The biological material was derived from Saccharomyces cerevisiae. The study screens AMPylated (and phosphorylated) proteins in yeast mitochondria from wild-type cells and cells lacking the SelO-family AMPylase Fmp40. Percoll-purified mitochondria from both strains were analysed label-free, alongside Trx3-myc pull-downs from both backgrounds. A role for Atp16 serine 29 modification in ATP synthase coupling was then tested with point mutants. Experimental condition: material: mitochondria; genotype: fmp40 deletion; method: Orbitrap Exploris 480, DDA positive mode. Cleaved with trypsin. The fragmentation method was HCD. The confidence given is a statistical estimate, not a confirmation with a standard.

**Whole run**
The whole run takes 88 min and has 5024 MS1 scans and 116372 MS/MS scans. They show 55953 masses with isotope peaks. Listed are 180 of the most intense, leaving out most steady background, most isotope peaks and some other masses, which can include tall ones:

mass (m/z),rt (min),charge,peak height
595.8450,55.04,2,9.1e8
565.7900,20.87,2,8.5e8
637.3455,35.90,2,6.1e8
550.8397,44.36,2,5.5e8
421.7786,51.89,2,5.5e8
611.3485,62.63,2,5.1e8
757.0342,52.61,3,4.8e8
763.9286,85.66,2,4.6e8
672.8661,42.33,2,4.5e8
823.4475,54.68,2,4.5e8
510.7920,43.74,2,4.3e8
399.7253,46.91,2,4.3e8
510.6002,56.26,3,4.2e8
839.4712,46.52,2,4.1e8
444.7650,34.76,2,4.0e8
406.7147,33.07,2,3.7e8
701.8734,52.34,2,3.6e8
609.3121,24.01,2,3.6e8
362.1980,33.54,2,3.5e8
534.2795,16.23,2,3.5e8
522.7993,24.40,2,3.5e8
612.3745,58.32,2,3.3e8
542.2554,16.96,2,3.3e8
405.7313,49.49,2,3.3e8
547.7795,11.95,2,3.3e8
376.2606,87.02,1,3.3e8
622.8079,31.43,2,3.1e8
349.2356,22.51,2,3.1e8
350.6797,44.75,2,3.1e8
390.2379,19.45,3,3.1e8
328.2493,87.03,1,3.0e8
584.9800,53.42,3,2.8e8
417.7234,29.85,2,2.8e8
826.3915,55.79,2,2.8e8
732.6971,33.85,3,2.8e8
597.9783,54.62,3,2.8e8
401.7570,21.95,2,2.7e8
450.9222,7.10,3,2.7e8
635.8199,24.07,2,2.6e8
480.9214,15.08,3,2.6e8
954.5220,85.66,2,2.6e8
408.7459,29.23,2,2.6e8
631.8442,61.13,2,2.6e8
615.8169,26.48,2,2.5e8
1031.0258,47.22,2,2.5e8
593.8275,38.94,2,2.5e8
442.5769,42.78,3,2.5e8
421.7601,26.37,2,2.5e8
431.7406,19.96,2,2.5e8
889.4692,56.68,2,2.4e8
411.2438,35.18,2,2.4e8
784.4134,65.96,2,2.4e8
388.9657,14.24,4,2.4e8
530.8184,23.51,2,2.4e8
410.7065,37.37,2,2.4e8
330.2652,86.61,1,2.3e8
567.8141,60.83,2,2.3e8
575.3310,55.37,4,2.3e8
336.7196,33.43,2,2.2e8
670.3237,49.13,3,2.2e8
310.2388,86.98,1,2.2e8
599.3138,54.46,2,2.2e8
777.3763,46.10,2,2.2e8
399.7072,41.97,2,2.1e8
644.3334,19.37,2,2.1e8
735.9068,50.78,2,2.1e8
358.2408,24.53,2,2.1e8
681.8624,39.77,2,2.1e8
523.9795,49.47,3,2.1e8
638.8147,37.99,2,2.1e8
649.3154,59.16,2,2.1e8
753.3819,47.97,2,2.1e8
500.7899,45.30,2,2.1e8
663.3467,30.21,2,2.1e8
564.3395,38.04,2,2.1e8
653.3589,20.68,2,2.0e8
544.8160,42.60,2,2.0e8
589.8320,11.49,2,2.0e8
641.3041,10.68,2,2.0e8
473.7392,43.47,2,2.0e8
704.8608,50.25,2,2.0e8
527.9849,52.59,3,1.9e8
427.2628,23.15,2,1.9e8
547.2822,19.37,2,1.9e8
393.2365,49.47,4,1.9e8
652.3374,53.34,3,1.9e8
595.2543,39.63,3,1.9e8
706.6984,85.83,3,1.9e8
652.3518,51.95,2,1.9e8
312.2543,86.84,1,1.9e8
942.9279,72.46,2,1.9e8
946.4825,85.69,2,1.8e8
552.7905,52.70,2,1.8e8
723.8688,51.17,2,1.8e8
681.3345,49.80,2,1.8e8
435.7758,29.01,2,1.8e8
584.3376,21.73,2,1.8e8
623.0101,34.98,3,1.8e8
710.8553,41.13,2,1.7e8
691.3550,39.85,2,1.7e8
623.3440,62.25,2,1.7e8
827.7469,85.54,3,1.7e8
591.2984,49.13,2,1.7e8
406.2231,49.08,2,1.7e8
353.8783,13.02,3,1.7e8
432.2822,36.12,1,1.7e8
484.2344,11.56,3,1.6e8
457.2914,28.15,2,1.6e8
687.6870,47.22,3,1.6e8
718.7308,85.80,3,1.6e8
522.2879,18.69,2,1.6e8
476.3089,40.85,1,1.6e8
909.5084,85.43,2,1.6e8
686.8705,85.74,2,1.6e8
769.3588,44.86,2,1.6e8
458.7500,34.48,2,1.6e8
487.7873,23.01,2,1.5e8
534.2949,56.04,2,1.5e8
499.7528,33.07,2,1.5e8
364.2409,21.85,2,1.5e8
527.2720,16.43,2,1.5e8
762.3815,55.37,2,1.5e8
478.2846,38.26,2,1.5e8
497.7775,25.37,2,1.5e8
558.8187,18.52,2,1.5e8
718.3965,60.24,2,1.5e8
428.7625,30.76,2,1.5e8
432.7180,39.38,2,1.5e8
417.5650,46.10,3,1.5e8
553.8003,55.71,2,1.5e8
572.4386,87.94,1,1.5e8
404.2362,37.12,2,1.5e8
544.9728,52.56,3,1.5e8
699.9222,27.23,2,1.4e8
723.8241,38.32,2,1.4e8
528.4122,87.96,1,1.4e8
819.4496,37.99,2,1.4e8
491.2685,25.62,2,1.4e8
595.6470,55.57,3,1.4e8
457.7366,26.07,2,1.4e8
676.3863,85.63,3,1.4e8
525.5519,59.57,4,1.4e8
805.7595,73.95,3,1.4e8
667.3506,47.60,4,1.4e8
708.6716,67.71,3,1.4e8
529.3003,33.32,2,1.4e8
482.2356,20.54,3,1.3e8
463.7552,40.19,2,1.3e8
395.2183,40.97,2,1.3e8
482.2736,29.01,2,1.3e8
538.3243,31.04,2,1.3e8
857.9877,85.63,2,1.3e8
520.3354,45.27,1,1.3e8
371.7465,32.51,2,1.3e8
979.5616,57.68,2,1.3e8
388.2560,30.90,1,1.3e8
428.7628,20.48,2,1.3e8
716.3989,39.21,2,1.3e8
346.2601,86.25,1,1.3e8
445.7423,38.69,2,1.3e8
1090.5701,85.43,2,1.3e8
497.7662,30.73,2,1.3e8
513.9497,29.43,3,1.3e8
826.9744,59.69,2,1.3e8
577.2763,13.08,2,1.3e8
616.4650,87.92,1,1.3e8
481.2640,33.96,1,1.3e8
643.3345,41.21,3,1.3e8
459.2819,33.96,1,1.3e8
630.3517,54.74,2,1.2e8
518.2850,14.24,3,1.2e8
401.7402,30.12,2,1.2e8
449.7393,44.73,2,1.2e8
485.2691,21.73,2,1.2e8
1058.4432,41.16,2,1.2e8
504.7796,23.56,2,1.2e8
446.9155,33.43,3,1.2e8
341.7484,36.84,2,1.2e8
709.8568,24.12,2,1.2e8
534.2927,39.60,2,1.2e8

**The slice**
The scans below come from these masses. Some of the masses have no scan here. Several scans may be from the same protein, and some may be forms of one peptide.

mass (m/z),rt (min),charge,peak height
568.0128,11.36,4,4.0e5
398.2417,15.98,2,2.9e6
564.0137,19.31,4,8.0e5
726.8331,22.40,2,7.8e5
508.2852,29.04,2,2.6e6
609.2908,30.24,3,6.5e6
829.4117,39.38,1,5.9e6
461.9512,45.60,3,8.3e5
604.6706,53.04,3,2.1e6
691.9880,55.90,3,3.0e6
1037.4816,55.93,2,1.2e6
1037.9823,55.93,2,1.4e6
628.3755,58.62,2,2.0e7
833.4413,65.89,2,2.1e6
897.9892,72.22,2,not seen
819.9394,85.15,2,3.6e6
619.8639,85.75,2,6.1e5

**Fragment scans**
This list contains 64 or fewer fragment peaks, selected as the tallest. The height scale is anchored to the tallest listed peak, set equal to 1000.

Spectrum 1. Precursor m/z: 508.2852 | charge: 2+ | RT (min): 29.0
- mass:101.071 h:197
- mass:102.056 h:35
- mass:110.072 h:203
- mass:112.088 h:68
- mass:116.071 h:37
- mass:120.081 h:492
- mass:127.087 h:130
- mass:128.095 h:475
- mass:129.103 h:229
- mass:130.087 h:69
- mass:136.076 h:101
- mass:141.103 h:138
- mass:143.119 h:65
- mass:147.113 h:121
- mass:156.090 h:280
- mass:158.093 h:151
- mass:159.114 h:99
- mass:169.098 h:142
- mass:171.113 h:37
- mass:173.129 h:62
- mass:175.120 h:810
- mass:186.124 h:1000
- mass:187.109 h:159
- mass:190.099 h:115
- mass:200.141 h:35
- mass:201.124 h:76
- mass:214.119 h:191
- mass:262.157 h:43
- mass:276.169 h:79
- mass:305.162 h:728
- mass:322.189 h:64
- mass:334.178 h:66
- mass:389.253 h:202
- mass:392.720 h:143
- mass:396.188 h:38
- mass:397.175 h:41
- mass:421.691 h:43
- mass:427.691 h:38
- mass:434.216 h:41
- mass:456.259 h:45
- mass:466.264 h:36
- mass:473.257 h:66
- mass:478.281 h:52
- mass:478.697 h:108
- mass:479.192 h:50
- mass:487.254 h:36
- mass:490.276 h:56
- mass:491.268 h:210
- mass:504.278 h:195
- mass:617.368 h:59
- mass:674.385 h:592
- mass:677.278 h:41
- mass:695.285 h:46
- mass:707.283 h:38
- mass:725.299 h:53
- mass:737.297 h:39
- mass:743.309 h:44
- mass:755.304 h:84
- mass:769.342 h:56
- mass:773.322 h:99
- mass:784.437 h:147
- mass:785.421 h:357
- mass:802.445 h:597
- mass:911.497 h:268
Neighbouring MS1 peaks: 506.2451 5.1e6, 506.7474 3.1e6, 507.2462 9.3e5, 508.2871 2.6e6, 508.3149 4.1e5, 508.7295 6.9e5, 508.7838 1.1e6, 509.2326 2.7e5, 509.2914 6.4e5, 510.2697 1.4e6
Potential peptides:
1. NVQGIDLTR: 99%
Source protein: Ubiquinone biosynthesis O-methyltransferase, mitochondrial (COQ3, P27680)
Peak annotations: 101.071 is imm(Q); 112.088 is imm(R-NH3); 143.119 is int. GI-CO; 158.093 is y1-NH3+; 171.113 is int. GI; 175.120 is y1+; 186.124 is a2+; 214.119 is b2+; 276.169 is y2+; 389.253 is y3+; 392.720 is y7-H2O++; 487.254 is y4-NH3+; 504.278 is y4+; 617.368 is y5+; 674.385 is y6+; 784.437 is y7-H2O+; 785.421 is y7-NH3+; 802.445 is y7+

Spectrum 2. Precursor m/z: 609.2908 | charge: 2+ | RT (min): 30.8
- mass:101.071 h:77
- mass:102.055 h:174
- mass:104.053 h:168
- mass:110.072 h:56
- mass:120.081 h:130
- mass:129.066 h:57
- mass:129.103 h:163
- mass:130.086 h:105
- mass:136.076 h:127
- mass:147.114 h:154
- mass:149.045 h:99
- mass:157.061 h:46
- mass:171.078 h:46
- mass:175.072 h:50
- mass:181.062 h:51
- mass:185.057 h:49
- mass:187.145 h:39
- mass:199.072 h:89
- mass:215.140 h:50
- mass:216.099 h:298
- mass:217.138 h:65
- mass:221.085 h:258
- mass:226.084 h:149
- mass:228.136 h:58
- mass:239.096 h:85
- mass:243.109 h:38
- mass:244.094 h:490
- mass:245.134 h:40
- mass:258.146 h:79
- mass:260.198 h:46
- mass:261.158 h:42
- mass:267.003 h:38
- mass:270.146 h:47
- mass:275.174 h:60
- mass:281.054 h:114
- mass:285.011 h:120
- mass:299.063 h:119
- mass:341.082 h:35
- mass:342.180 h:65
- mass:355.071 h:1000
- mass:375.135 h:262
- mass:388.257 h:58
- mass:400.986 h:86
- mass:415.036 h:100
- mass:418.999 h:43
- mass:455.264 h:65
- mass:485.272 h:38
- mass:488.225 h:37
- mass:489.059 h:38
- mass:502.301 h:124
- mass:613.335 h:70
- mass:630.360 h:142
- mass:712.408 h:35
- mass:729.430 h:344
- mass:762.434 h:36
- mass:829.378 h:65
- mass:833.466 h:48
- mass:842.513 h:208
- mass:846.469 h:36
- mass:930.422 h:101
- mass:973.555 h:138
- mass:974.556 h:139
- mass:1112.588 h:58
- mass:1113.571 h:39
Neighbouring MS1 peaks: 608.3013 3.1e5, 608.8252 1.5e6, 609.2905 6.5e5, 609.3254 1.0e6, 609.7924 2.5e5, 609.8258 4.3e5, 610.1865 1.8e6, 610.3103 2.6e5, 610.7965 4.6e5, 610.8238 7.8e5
Potential peptides:
1. SSITYEEFNK: 90%
Source protein: Uncharacterized protein YOR289W (YOR289W, Q12012)
Peak annotations: 102.055 is imm(E); 120.081 is imm(F); 129.103 is y1-H2O+; 130.086 is y1-NH3+; 136.076 is imm(Y); 147.114 is y1+; 157.061 is b2-H2O+; 175.072 is b2+; 261.158 is y2+; 270.146 is b3-H2O+; 829.378 is y6+; 930.422 is y7+
Apparently also in the isolation window: NEMIVQNLQK/2 at m/z 608.82, with 244.094 is b2+; 275.174 is y2+; 375.135 is b3+; 388.257 is y3+; 502.301 is y4+; 630.360 is y5+; 729.430 is y6+; 842.513 is y7+; 973.555 is y8+

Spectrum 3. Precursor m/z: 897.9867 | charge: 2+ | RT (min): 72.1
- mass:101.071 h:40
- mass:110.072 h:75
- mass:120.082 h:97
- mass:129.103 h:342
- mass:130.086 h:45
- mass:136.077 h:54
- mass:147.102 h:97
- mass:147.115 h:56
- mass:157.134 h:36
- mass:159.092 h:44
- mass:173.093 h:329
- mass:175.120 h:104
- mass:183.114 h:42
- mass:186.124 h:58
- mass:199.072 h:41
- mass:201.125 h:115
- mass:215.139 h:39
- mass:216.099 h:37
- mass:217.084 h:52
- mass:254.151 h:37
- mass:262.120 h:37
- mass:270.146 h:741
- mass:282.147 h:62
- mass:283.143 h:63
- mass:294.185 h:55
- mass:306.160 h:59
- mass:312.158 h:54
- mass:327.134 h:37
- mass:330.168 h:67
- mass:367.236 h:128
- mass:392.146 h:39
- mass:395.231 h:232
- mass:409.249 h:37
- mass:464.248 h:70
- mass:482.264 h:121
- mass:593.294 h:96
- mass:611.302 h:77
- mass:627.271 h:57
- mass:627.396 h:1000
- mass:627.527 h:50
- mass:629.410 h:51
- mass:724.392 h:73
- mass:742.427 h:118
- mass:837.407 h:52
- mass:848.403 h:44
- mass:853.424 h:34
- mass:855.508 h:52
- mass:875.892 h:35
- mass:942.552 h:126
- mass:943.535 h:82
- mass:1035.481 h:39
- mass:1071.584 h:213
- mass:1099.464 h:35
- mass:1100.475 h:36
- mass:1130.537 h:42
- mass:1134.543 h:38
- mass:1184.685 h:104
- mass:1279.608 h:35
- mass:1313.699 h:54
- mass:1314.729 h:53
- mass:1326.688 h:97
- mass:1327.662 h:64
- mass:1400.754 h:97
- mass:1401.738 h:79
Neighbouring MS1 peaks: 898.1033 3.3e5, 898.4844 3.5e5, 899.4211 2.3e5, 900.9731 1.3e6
Potential peptides:
1. (-17.03)-QVALSEIESLDPGAVKR: 99%
Source protein: Large ribosomal subunit protein bL19m (IMG1, P25626)
Peak annotations: 101.071 is imm(Q); 175.120 is y1+; 183.114 is a2+; 199.072 is int. SE-H2O; 201.125 is int. LS; 217.084 is int. SE; 254.151 is a3+; 282.147 is b3+; 312.158 is int. LSE-H2O; 330.168 is int. LSE; 367.236 is a4+; 395.231 is b4+; 464.248 is b5-H2O+; 482.264 is b5+; 593.294 is b6-H2O+; 611.302 is b6+; 627.396 is y6+; 724.392 is b7+; 742.427 is y7+; 853.424 is b8+; 855.508 is y8+; 942.552 is y9+; 1071.584 is y10+; 1313.699 is y12+; 1400.754 is y13+

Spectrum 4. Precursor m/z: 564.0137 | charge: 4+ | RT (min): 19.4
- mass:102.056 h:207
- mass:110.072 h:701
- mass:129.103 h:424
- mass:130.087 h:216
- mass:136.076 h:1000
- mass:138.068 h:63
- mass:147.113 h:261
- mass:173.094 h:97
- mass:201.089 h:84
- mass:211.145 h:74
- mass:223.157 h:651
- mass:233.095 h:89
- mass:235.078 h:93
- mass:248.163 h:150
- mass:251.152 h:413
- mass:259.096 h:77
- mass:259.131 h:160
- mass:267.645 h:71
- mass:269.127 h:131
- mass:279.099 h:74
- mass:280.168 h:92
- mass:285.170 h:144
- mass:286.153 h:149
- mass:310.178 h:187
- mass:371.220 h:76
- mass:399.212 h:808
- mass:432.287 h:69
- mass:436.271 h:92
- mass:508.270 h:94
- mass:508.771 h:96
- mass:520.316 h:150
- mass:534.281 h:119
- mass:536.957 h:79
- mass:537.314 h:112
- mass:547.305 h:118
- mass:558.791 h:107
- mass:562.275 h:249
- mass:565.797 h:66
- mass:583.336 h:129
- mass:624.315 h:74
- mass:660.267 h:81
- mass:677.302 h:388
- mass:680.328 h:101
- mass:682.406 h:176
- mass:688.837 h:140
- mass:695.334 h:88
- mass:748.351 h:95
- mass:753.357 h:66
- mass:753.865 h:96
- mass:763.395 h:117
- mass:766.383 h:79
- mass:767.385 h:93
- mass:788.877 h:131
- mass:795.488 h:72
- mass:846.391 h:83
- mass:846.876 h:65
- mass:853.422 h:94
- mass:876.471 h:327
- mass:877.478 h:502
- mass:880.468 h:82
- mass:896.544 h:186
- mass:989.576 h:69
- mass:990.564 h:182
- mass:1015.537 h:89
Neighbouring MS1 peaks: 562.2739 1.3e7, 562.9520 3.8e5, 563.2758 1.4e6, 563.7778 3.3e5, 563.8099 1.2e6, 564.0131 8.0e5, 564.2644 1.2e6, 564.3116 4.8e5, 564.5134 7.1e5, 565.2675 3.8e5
Potential peptides:
1. RGANYDAEEMTHDDKPLYK: 99%
Source protein: High-affinity hexose transporter HXT7 (HXT7, P39004)
Peak annotations: 102.056 is imm(E); 110.072 is imm(H); 129.103 is y1-H2O+; 130.087 is y1-NH3+; 136.076 is imm(Y); 147.113 is y1+; 173.094 is int. AE-CO; 201.089 is int. AE; 211.145 is int. PL; 259.096 is int. EE; 279.099 is int. YD; 285.170 is b3+; 310.178 is y2+; 371.220 is a4+; 399.212 is b4+; 508.270 is y8++; 508.771 is y8++ iso1; 520.316 is y4+; 534.281 is a5+; 558.791 is y9++; 562.275 is b5+; 624.315 is y10++; 660.267 is b6-NH3+; 677.302 is b6+; 680.328 is y11-NH3++; 688.837 is y11++; 748.351 is b7+; 753.357 is y12++; 753.865 is y12++ iso1; 788.877 is y13++; 846.391 is y14++; 1015.537 is y8+
Apparently also in the isolation window: HIISEDALTK/2 at m/z 563.81, with 248.163 is y2+; 251.152 is b2+; 432.287 is y4+; 763.395 is y7+; 766.383 is b7+; 876.471 is y8+

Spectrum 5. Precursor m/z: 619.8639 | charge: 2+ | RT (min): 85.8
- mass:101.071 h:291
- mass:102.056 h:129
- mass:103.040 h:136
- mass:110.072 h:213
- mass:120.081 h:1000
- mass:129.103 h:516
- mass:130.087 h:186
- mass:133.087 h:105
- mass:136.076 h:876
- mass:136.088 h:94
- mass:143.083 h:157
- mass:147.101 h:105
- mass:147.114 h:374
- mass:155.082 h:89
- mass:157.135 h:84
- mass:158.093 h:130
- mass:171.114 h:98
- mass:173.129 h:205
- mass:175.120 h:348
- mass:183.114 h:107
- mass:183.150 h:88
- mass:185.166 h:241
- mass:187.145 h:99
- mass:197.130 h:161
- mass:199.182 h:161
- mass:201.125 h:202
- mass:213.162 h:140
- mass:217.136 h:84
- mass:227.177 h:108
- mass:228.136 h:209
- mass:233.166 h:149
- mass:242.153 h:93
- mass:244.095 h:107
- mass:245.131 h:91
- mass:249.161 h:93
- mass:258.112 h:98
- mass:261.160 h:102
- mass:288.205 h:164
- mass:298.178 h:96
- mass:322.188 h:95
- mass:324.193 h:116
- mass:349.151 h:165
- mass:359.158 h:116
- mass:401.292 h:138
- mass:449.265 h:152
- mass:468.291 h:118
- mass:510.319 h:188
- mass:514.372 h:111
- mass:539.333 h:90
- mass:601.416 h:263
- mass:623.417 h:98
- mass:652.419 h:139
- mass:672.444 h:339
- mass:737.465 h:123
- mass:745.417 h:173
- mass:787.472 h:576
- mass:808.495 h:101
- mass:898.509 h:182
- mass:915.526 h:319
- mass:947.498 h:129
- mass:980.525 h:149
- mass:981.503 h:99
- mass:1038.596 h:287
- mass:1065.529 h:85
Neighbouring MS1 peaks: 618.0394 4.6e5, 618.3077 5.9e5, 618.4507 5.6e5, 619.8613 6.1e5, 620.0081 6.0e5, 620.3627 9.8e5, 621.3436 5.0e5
Potential peptides:
1. (-17.03)-QLVQDASLLLR: 99%
Source protein: Large ribosomal subunit protein bL19m (IMG1, P25626)
Peak annotations: 101.071 is imm(Q); 158.093 is y1-NH3+; 175.120 is y1+; 197.130 is a2+; 288.205 is y2+; 324.193 is b3+; 401.292 is y3+; 449.265 is y8-H2O++; 514.372 is y4+; 601.416 is y5+; 672.444 is y6+; 787.472 is y7+; 898.509 is y8-NH3+; 915.526 is y8+

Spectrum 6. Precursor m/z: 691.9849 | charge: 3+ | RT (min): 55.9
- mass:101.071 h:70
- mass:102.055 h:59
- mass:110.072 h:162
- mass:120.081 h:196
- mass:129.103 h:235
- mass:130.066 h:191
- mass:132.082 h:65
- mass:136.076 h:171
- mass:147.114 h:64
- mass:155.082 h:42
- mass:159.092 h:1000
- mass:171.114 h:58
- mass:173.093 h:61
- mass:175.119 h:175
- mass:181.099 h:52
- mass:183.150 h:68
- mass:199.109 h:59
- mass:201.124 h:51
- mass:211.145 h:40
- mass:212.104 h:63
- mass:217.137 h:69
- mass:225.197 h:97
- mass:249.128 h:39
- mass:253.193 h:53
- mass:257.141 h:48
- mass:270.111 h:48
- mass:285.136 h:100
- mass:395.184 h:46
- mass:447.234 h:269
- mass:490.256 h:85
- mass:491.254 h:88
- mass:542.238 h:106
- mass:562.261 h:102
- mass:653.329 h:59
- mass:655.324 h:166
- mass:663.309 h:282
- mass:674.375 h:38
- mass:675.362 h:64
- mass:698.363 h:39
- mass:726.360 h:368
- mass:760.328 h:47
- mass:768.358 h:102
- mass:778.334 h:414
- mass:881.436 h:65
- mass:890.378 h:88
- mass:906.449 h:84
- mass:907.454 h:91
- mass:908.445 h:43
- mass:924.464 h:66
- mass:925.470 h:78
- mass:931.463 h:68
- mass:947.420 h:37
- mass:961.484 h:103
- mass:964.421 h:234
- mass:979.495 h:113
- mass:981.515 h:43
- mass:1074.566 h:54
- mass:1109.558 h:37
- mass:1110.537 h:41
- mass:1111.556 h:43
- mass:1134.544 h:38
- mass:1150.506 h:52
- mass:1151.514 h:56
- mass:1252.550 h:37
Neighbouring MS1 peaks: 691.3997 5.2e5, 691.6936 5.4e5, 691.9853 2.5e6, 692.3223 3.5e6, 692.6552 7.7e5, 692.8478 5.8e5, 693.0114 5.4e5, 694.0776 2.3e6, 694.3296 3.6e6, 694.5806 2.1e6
Potential peptides:
1. HFQELAPTWWDTDGSQR: 90%
Source protein: Ubiquinone biosynthesis O-methyltransferase, mitochondrial (COQ3, P27680)
Peak annotations: 101.071 is imm(Q); 102.055 is imm(E); 110.072 is imm(H); 120.081 is imm(F); 159.092 is imm(W); 171.114 is int. PT-CO; 175.119 is y1+; 181.099 is int. PT-H2O; 199.109 is int. PT; 257.141 is a2+; 285.136 is b2+; 395.184 is b3-H2O+; 447.234 is y4+; 542.238 is b4+; 562.261 is y5+; 655.324 is b5+; 663.309 is y6+; 698.363 is a6+; 726.360 is b6+; 760.328 is y7-H2O+; 778.334 is y7+; 906.449 is b8-H2O+; 907.454 is b8-H2O+ iso1; 924.464 is b8+; 925.470 is b8+ iso1; 964.421 is y8+; 1110.537 is b9+; 1150.506 is y9+; 1151.514 is y9+ iso1

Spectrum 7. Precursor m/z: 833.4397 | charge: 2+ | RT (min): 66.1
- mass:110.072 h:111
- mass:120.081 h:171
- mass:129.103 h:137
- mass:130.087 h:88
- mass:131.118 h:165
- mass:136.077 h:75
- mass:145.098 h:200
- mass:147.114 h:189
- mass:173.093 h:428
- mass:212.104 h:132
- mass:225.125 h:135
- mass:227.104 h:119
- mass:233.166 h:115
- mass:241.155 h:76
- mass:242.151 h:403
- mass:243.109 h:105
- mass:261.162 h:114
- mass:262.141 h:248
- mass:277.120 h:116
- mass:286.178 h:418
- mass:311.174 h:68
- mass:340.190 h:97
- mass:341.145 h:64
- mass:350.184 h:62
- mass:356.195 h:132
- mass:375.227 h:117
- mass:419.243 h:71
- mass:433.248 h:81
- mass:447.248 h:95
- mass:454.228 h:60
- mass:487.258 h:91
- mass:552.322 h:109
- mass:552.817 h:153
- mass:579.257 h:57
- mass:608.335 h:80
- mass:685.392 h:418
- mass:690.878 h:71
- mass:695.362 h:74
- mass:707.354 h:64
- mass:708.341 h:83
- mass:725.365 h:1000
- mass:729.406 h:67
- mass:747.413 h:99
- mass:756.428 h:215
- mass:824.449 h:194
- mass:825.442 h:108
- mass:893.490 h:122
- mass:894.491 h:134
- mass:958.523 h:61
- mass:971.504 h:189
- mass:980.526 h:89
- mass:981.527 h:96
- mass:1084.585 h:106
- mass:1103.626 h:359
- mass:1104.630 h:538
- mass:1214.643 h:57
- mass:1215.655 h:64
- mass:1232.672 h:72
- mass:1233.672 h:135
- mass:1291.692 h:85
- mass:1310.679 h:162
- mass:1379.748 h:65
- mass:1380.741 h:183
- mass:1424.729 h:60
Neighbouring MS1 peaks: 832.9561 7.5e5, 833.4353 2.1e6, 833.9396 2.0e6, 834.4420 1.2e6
Potential peptides:
1. IQNPEIFVPGFNYK: 90%
Source protein: Ubiquinone biosynthesis O-methyltransferase, mitochondrial (COQ3, P27680)
Peak annotations: 120.081 is imm(F); 129.103 is y1-H2O+; 130.087 is y1-NH3+; 136.077 is imm(Y); 147.114 is y1+; 225.125 is b2-NH3+; 242.151 is b2+; 340.190 is int. PEI; 341.145 is int. NPE; 356.195 is b3+; 454.228 is int. NPEI; 487.258 is int. PEIF; 579.257 is int. PGFNY; 708.341 is y6-NH3+; 725.365 is y6+; 971.504 is y8+; 1084.585 is y9+; 1310.679 is y11+; 1424.729 is y12+

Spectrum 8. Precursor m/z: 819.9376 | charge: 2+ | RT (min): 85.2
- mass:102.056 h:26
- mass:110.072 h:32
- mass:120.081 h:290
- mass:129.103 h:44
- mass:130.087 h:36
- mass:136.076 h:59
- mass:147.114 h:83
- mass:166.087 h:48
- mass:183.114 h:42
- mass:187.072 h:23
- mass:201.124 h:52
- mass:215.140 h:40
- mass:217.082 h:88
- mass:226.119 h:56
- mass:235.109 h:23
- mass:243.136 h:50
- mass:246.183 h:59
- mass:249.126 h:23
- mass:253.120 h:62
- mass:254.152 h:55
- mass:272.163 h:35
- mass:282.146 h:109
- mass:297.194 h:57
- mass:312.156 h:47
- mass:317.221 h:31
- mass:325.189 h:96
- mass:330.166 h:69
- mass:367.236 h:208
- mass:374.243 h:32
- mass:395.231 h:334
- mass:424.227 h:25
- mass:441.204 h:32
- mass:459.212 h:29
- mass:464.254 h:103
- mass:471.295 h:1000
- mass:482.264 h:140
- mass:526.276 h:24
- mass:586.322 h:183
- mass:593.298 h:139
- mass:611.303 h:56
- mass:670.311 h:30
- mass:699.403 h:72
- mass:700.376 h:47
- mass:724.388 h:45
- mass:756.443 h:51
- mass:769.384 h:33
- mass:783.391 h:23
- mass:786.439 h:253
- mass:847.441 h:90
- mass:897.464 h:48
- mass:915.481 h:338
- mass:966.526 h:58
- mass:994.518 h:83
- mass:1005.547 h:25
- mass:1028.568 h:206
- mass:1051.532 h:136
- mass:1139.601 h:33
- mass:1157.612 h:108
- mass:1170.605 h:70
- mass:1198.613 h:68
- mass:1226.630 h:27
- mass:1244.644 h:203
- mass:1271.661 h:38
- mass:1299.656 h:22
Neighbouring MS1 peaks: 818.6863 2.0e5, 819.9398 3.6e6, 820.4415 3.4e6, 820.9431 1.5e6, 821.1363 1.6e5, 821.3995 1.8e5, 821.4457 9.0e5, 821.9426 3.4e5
Relative to scan 3, this peptide measures about 156.10 Da lighter. The peaks in common include scan 3's b3+, b4+, b5+, b6+ and b7+. Moved by the same mass: scan 3's y6+ to 471.295 (y5+ here), y7+ to 586.322 (y6+ here), y8+ to 699.403 (y7+ here), y9+ to 786.439 (y8+ here), y10+ to 915.481 (y9+ here).
Potential peptides:
1. (-17.03)-QVALSEIESLDPGAVK: 99%
Source protein: Large ribosomal subunit protein bL19m (IMG1, P25626)
Peak annotations: 102.056 is imm(E); 129.103 is y1-H2O+; 130.087 is y1-NH3+; 147.114 is y1+; 183.114 is a2+; 201.124 is int. LS; 215.140 is int. EI-CO; 217.082 is int. SE; 226.119 is int. PGA; 243.136 is int. EI; 246.183 is y2+; 254.152 is a3+; 272.163 is int. ALS; 282.146 is b3+; 312.156 is int. LSE-H2O; 317.221 is y3+; 325.189 is int. PGAV; 330.166 is int. LSE; 367.236 is a4+; 374.243 is y4+; 395.231 is b4+; 459.212 is int. SEIE; 464.254 is b5-H2O+; 471.295 is y5+; 482.264 is b5+; 586.322 is y6+; 593.298 is b6-H2O+; 611.303 is b6+; 699.403 is y7+; 724.388 is b7+; 786.439 is y8+; 897.464 is y9-H2O+; 915.481 is y9+; 1028.568 is y10+; 1139.601 is y11-H2O+; 1157.612 is y11+; 1226.630 is y12-H2O+; 1244.644 is y12+

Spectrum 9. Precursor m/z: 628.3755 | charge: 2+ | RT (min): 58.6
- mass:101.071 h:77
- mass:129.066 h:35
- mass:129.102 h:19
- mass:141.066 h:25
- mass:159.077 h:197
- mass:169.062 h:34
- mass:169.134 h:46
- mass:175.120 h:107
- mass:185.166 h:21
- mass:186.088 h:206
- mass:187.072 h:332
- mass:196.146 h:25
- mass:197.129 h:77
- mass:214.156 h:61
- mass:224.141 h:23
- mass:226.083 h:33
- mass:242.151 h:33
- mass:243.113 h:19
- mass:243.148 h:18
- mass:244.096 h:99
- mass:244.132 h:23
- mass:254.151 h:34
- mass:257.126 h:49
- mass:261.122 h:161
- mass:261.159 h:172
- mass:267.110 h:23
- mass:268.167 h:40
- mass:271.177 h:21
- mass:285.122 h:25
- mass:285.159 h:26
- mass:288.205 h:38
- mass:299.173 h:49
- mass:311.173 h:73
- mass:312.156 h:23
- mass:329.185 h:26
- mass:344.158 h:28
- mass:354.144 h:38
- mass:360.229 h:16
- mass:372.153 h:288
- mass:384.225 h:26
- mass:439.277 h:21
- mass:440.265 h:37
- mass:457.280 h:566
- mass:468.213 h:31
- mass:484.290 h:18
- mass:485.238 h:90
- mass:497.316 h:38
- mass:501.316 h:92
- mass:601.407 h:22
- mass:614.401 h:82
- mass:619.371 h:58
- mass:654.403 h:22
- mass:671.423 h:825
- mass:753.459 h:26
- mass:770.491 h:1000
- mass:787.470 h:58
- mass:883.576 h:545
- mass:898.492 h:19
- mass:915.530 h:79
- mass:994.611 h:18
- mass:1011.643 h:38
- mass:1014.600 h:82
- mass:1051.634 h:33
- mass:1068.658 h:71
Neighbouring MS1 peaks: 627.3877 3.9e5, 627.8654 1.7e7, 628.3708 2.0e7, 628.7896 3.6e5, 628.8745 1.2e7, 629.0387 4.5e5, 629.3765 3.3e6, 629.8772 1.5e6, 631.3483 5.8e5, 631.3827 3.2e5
Relative to scan 5, this peptide measures about 17.02 Da heavier. The peaks in common include scan 5's y1+, y2+, y5+, y7+ and y8+.
Potential peptides:
1. QLVQDASLLLR: 90%
Source protein: Large ribosomal subunit protein bL19m (IMG1, P25626)
Peak annotations: 101.071 is a1+; 175.120 is y1+; 214.156 is a2+; 224.141 is b2-H2O+; 242.151 is b2+; 271.177 is y2-NH3+; 288.205 is y2+; 601.407 is y5+; 619.371 is precursor-H2O++; 787.470 is y7+; 915.530 is y8+; 1014.600 is y9+

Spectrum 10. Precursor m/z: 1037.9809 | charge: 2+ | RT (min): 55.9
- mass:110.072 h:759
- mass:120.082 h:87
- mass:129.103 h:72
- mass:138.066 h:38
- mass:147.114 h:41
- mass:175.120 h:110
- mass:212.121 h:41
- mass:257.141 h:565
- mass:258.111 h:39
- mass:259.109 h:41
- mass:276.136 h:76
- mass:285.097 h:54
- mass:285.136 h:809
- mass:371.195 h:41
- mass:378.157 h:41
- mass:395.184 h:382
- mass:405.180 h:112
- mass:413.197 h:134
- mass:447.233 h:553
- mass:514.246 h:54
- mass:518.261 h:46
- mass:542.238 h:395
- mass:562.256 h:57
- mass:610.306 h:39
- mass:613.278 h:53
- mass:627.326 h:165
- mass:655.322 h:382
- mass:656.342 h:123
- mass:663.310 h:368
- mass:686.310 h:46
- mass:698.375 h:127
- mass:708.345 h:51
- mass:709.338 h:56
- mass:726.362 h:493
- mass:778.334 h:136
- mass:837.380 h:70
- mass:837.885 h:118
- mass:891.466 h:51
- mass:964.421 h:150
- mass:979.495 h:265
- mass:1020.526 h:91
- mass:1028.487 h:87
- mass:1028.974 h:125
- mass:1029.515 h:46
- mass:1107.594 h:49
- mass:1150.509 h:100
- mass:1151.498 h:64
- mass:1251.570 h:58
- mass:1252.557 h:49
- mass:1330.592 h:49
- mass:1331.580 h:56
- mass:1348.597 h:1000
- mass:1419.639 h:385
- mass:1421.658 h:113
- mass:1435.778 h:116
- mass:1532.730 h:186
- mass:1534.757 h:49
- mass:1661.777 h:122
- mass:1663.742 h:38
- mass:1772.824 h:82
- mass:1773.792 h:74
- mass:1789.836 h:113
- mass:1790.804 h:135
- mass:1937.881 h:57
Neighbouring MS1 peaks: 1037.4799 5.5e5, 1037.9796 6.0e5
Potential peptides:
1. HFQELAPTWWDTDGSQR picked at isotope +1: 99%
Source protein: Ubiquinone biosynthesis O-methyltransferase, mitochondrial (COQ3, P27680)
Peak annotations: 110.072 is imm(H); 120.082 is imm(F); 175.120 is y1+; 257.141 is a2+; 258.111 is int. QE; 276.136 is int. FQ; 285.136 is b2+; 371.195 is int. QEL; 395.184 is b3-H2O+; 405.180 is int. FQE; 413.197 is b3+; 447.233 is y4+; 514.246 is a4+; 518.261 is int. FQEL; 542.238 is b4+; 562.256 is y5+; 627.326 is a5+; 655.322 is b5+; 663.310 is y6+; 708.345 is b6-H2O+; 709.338 is b6-NH3+; 726.362 is b6+; 778.334 is y7+; 964.421 is y8+; 1028.487 is precursor-H2O++; 1028.974 is precursor-NH3++; 1150.509 is y9+; 1251.570 is y10+; 1330.592 is y11-H2O+; 1331.580 is y11-NH3+; 1348.597 is y11+; 1419.639 is y12+; 1532.730 is y13+; 1661.777 is y14+; 1772.824 is y15-NH3+; 1789.836 is y15+

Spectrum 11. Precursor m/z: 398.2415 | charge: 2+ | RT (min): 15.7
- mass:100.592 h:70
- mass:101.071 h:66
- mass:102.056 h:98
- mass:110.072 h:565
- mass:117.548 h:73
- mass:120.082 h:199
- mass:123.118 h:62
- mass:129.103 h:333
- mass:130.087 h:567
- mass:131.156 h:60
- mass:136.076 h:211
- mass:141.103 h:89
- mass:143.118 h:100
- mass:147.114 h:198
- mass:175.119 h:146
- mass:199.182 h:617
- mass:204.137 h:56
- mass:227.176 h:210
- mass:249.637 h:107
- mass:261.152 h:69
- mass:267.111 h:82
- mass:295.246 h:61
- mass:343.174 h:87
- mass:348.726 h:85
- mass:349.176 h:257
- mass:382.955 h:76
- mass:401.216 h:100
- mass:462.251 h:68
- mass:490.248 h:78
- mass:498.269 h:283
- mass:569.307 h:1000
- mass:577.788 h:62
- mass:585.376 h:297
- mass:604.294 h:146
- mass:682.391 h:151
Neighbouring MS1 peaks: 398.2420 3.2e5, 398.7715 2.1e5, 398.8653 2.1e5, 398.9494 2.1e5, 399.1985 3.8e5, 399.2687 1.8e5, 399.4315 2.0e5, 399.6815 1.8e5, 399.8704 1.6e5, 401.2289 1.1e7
Potential peptides:
1. IIAPPER: 90%
Source protein: Actin (ACT1, P60010)
Peak annotations: 102.056 is imm(E); 175.119 is y1+; 199.182 is a2+; 227.176 is b2+; 249.637 is y4++; 401.216 is y3+; 498.269 is y4+; 569.307 is y5+; 682.391 is y6+

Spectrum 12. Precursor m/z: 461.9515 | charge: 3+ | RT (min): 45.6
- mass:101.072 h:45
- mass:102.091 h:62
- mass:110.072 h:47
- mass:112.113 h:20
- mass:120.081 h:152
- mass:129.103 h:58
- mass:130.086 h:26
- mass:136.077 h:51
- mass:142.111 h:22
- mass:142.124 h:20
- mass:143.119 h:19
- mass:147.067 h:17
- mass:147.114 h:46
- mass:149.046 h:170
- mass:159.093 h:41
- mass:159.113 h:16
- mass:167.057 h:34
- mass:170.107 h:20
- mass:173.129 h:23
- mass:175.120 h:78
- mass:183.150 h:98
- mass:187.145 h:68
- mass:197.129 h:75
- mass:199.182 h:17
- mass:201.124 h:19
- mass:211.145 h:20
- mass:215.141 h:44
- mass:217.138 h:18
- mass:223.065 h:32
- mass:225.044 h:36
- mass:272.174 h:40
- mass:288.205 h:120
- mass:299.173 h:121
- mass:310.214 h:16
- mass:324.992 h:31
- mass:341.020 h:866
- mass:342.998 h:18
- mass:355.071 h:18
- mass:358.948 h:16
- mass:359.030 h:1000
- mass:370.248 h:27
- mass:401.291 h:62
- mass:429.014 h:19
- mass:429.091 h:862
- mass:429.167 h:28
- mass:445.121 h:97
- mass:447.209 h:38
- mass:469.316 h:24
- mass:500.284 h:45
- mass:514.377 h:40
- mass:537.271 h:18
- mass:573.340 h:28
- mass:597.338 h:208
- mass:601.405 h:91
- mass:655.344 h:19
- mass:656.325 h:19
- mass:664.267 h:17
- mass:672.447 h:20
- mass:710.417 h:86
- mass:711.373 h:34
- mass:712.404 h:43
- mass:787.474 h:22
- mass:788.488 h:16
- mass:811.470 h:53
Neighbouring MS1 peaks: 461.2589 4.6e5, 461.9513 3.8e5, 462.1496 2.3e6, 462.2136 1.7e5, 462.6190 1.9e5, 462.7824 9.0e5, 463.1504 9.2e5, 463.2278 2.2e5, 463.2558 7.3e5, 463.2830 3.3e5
Against scan 9, the neutral mass is about 128.10 Da heavier. Recurring here: scan 9's y1+, y2+, y5+ and y7+. Shifted by that mass: that scan's b2+ to 370.248 (b3+ here).
Potential peptides:
1. KQLVQDASLLLR: 90%
Source protein: Large ribosomal subunit protein bL19m (IMG1, P25626)
Peak annotations: 101.072 is imm(Q); 120.081 is b2-H2O++; 175.120 is y1+; 288.205 is y2+; 370.248 is b3+; 401.291 is y3+; 469.316 is b4+; 514.377 is y4+; 601.405 is y5+; 672.447 is y6+; 712.404 is b6+; 787.474 is y7+

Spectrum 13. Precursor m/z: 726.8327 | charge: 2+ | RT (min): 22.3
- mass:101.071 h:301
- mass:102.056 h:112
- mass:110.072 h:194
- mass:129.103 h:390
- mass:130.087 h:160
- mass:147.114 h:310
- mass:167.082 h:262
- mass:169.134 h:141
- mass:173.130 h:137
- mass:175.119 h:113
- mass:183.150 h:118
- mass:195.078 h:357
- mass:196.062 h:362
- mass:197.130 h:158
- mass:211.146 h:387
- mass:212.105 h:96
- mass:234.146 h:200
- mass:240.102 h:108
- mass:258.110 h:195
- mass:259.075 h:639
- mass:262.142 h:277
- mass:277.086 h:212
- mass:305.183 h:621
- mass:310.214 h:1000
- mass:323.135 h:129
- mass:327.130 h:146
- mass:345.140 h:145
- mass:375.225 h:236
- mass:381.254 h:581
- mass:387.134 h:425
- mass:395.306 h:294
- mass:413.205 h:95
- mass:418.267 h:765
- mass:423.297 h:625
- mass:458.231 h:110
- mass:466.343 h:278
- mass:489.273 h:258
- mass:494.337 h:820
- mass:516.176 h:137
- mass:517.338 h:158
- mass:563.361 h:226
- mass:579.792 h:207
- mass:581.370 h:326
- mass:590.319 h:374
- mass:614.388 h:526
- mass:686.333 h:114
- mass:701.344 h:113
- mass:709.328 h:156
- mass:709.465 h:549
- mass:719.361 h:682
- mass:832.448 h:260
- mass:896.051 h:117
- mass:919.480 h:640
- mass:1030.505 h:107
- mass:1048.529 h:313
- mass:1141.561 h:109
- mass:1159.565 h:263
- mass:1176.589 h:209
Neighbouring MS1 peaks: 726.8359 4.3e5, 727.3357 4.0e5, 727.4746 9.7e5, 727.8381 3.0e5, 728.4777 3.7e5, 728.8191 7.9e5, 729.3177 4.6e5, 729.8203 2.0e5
Potential peptides:
1. EM(+15.99)QESIETNLDK: 99%
Source protein: Ubiquinone biosynthesis O-methyltransferase, mitochondrial (COQ3, P27680)
Peak annotations: 101.071 is imm(Q); 102.056 is a1+; 129.103 is y1-H2O+; 130.087 is y1-NH3+; 147.114 is y1+; 259.075 is b2-H2O+; 262.142 is y2+; 277.086 is b2+; 345.140 is int. QES; 375.225 is y3+; 387.134 is b3-H2O+; 458.231 is int. QESI; 489.273 is y4+; 516.176 is b4-H2O+; 579.792 is y10-H2O++; 590.319 is y5+; 701.344 is y6-H2O+; 719.361 is y6+; 832.448 is y7+; 919.480 is y8+; 1030.505 is y9-H2O+; 1048.529 is y9+; 1159.565 is y10-NH3+; 1176.589 is y10+

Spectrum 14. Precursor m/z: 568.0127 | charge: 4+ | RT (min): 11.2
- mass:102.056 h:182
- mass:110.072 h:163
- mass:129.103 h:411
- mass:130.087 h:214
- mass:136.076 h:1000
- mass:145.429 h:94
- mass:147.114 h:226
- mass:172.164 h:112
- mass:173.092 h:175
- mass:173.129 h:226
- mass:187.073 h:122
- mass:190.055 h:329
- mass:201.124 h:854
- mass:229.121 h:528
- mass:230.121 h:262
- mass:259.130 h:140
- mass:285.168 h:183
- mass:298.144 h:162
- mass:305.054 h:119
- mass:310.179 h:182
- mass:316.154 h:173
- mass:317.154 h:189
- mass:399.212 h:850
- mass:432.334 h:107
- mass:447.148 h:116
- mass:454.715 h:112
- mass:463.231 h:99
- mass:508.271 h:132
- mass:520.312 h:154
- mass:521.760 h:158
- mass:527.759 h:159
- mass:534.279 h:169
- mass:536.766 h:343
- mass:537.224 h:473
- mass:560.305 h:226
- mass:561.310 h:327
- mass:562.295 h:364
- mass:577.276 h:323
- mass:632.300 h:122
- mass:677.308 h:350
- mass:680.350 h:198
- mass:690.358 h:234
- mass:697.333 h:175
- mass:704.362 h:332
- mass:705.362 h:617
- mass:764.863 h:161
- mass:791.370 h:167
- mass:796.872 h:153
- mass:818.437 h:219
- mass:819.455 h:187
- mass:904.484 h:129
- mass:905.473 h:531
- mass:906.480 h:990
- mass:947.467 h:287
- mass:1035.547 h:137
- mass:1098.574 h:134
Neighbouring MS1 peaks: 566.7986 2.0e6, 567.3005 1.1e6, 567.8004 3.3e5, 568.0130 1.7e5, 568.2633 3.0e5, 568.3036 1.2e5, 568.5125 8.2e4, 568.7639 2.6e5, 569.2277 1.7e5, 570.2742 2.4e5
Against scan 4, the neutral mass is about 16.00 Da heavier. Recurring here: that scan's b3+, b4+, b6+, y1+, y2+, y4+ and y8++. Shifted by that mass, divided by the ion's charge: that scan's y10++ to 632.300, y13++ to 796.872.
Potential peptides:
1. RGANYDAEEM(+15.99)THDDKPLYK: 90%
Source protein: High-affinity hexose transporter HXT7 (HXT7, P39004)
Peak annotations: 102.056 is imm(E); 110.072 is imm(H); 129.103 is y1-H2O+; 130.087 is y1-NH3+; 136.076 is imm(Y); 147.114 is y1+; 285.168 is b3+; 310.179 is y2+; 399.212 is b4+; 508.271 is y8++; 520.312 is y4+; 632.300 is y10++; 677.308 is b6+; 796.872 is y13++; 1098.574 is y9-H2O+

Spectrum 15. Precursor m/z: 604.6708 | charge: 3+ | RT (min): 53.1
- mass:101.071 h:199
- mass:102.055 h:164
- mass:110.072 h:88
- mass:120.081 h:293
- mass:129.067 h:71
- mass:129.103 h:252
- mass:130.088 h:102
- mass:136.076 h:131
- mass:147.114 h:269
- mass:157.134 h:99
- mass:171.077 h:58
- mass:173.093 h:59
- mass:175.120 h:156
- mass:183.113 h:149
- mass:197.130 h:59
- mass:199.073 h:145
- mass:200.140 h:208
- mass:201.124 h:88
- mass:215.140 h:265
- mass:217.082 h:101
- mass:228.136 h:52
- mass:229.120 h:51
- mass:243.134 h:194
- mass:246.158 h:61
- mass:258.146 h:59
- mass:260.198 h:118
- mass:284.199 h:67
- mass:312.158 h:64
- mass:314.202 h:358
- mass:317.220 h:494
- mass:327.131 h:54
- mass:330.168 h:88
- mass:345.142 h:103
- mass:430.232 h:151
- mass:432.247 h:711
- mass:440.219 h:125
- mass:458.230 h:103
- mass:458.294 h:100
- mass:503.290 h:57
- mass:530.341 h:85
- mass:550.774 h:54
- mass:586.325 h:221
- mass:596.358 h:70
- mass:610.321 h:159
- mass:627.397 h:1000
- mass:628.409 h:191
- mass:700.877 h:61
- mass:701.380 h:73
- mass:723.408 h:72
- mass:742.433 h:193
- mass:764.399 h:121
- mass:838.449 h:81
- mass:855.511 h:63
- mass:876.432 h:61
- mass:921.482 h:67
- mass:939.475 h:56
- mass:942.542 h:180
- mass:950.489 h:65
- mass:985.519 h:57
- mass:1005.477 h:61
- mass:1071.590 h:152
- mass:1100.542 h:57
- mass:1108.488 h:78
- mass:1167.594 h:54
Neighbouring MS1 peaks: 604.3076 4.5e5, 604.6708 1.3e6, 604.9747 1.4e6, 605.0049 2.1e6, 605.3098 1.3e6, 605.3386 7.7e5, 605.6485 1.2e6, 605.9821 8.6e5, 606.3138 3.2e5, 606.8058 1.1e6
Relative to scan 3, this peptide measures about 17.03 Da heavier. Recurring here: scan 3's y1+, y6+, y8+, y9+ and y10+.
Potential peptides:
1. QVALSEIESLDPGAVKR: 99%
Source protein: Large ribosomal subunit protein bL19m (IMG1, P25626)
Peak annotations: 101.071 is a1+; 102.055 is imm(E); 175.120 is y1+; 200.140 is a2+; 228.136 is b2+; 284.199 is int. VAL; 312.158 is int. LSE-H2O; 314.202 is y6++; 330.168 is int. LSE; 530.341 is y5+; 610.321 is b6-H2O+; 627.397 is y6+; 700.877 is y13++; 701.380 is y13++ iso1; 723.408 is b7-H2O+; 855.511 is y8+; 939.475 is b9-H2O+; 942.542 is y9+; 1071.590 is y10+; 1167.594 is b11-H2O+

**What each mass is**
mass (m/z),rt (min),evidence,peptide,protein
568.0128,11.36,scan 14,RGANYDAEEM(+15.99)THDDKPLYK,HXT7
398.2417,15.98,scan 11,IIAPPER,ACT1
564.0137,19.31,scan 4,RGANYDAEEMTHDDKPLYK,HXT7
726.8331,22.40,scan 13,EM(+15.99)QESIETNLDK,COQ3
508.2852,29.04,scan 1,NVQGIDLTR,COQ3
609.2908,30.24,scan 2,SSITYEEFNK,YOR289W
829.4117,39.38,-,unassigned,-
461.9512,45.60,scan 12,KQLVQDASLLLR,IMG1
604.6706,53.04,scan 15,QVALSEIESLDPGAVKR,IMG1
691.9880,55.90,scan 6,HFQELAPTWWDTDGSQR,COQ3
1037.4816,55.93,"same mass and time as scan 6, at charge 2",HFQELAPTWWDTDGSQR,COQ3
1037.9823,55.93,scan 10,HFQELAPTWWDTDGSQR picked at isotope +1,COQ3
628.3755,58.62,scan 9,QLVQDASLLLR,IMG1
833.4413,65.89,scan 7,IQNPEIFVPGFNYK,COQ3
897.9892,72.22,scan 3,(-17.03)-QVALSEIESLDPGAVKR,IMG1
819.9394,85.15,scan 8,(-17.03)-QVALSEIESLDPGAVK,IMG1
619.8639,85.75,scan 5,(-17.03)-QLVQDASLLLR,IMG1

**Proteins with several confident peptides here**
- Scans 1, 6, 7, 10 and 13: 4 peptides of Ubiquinone biosynthesis O-methyltransferase, mitochondrial (COQ3, P27680). These scans cover residues 43-59, 82-95, 109-120 and 148-156 of its 312 residues.
- Scans 3, 5, 8, 9, 12 and 15: 4 peptides of Large ribosomal subunit protein bL19m (IMG1, P25626). These scans cover residues 43-59 and 100-111 of its 169 residues.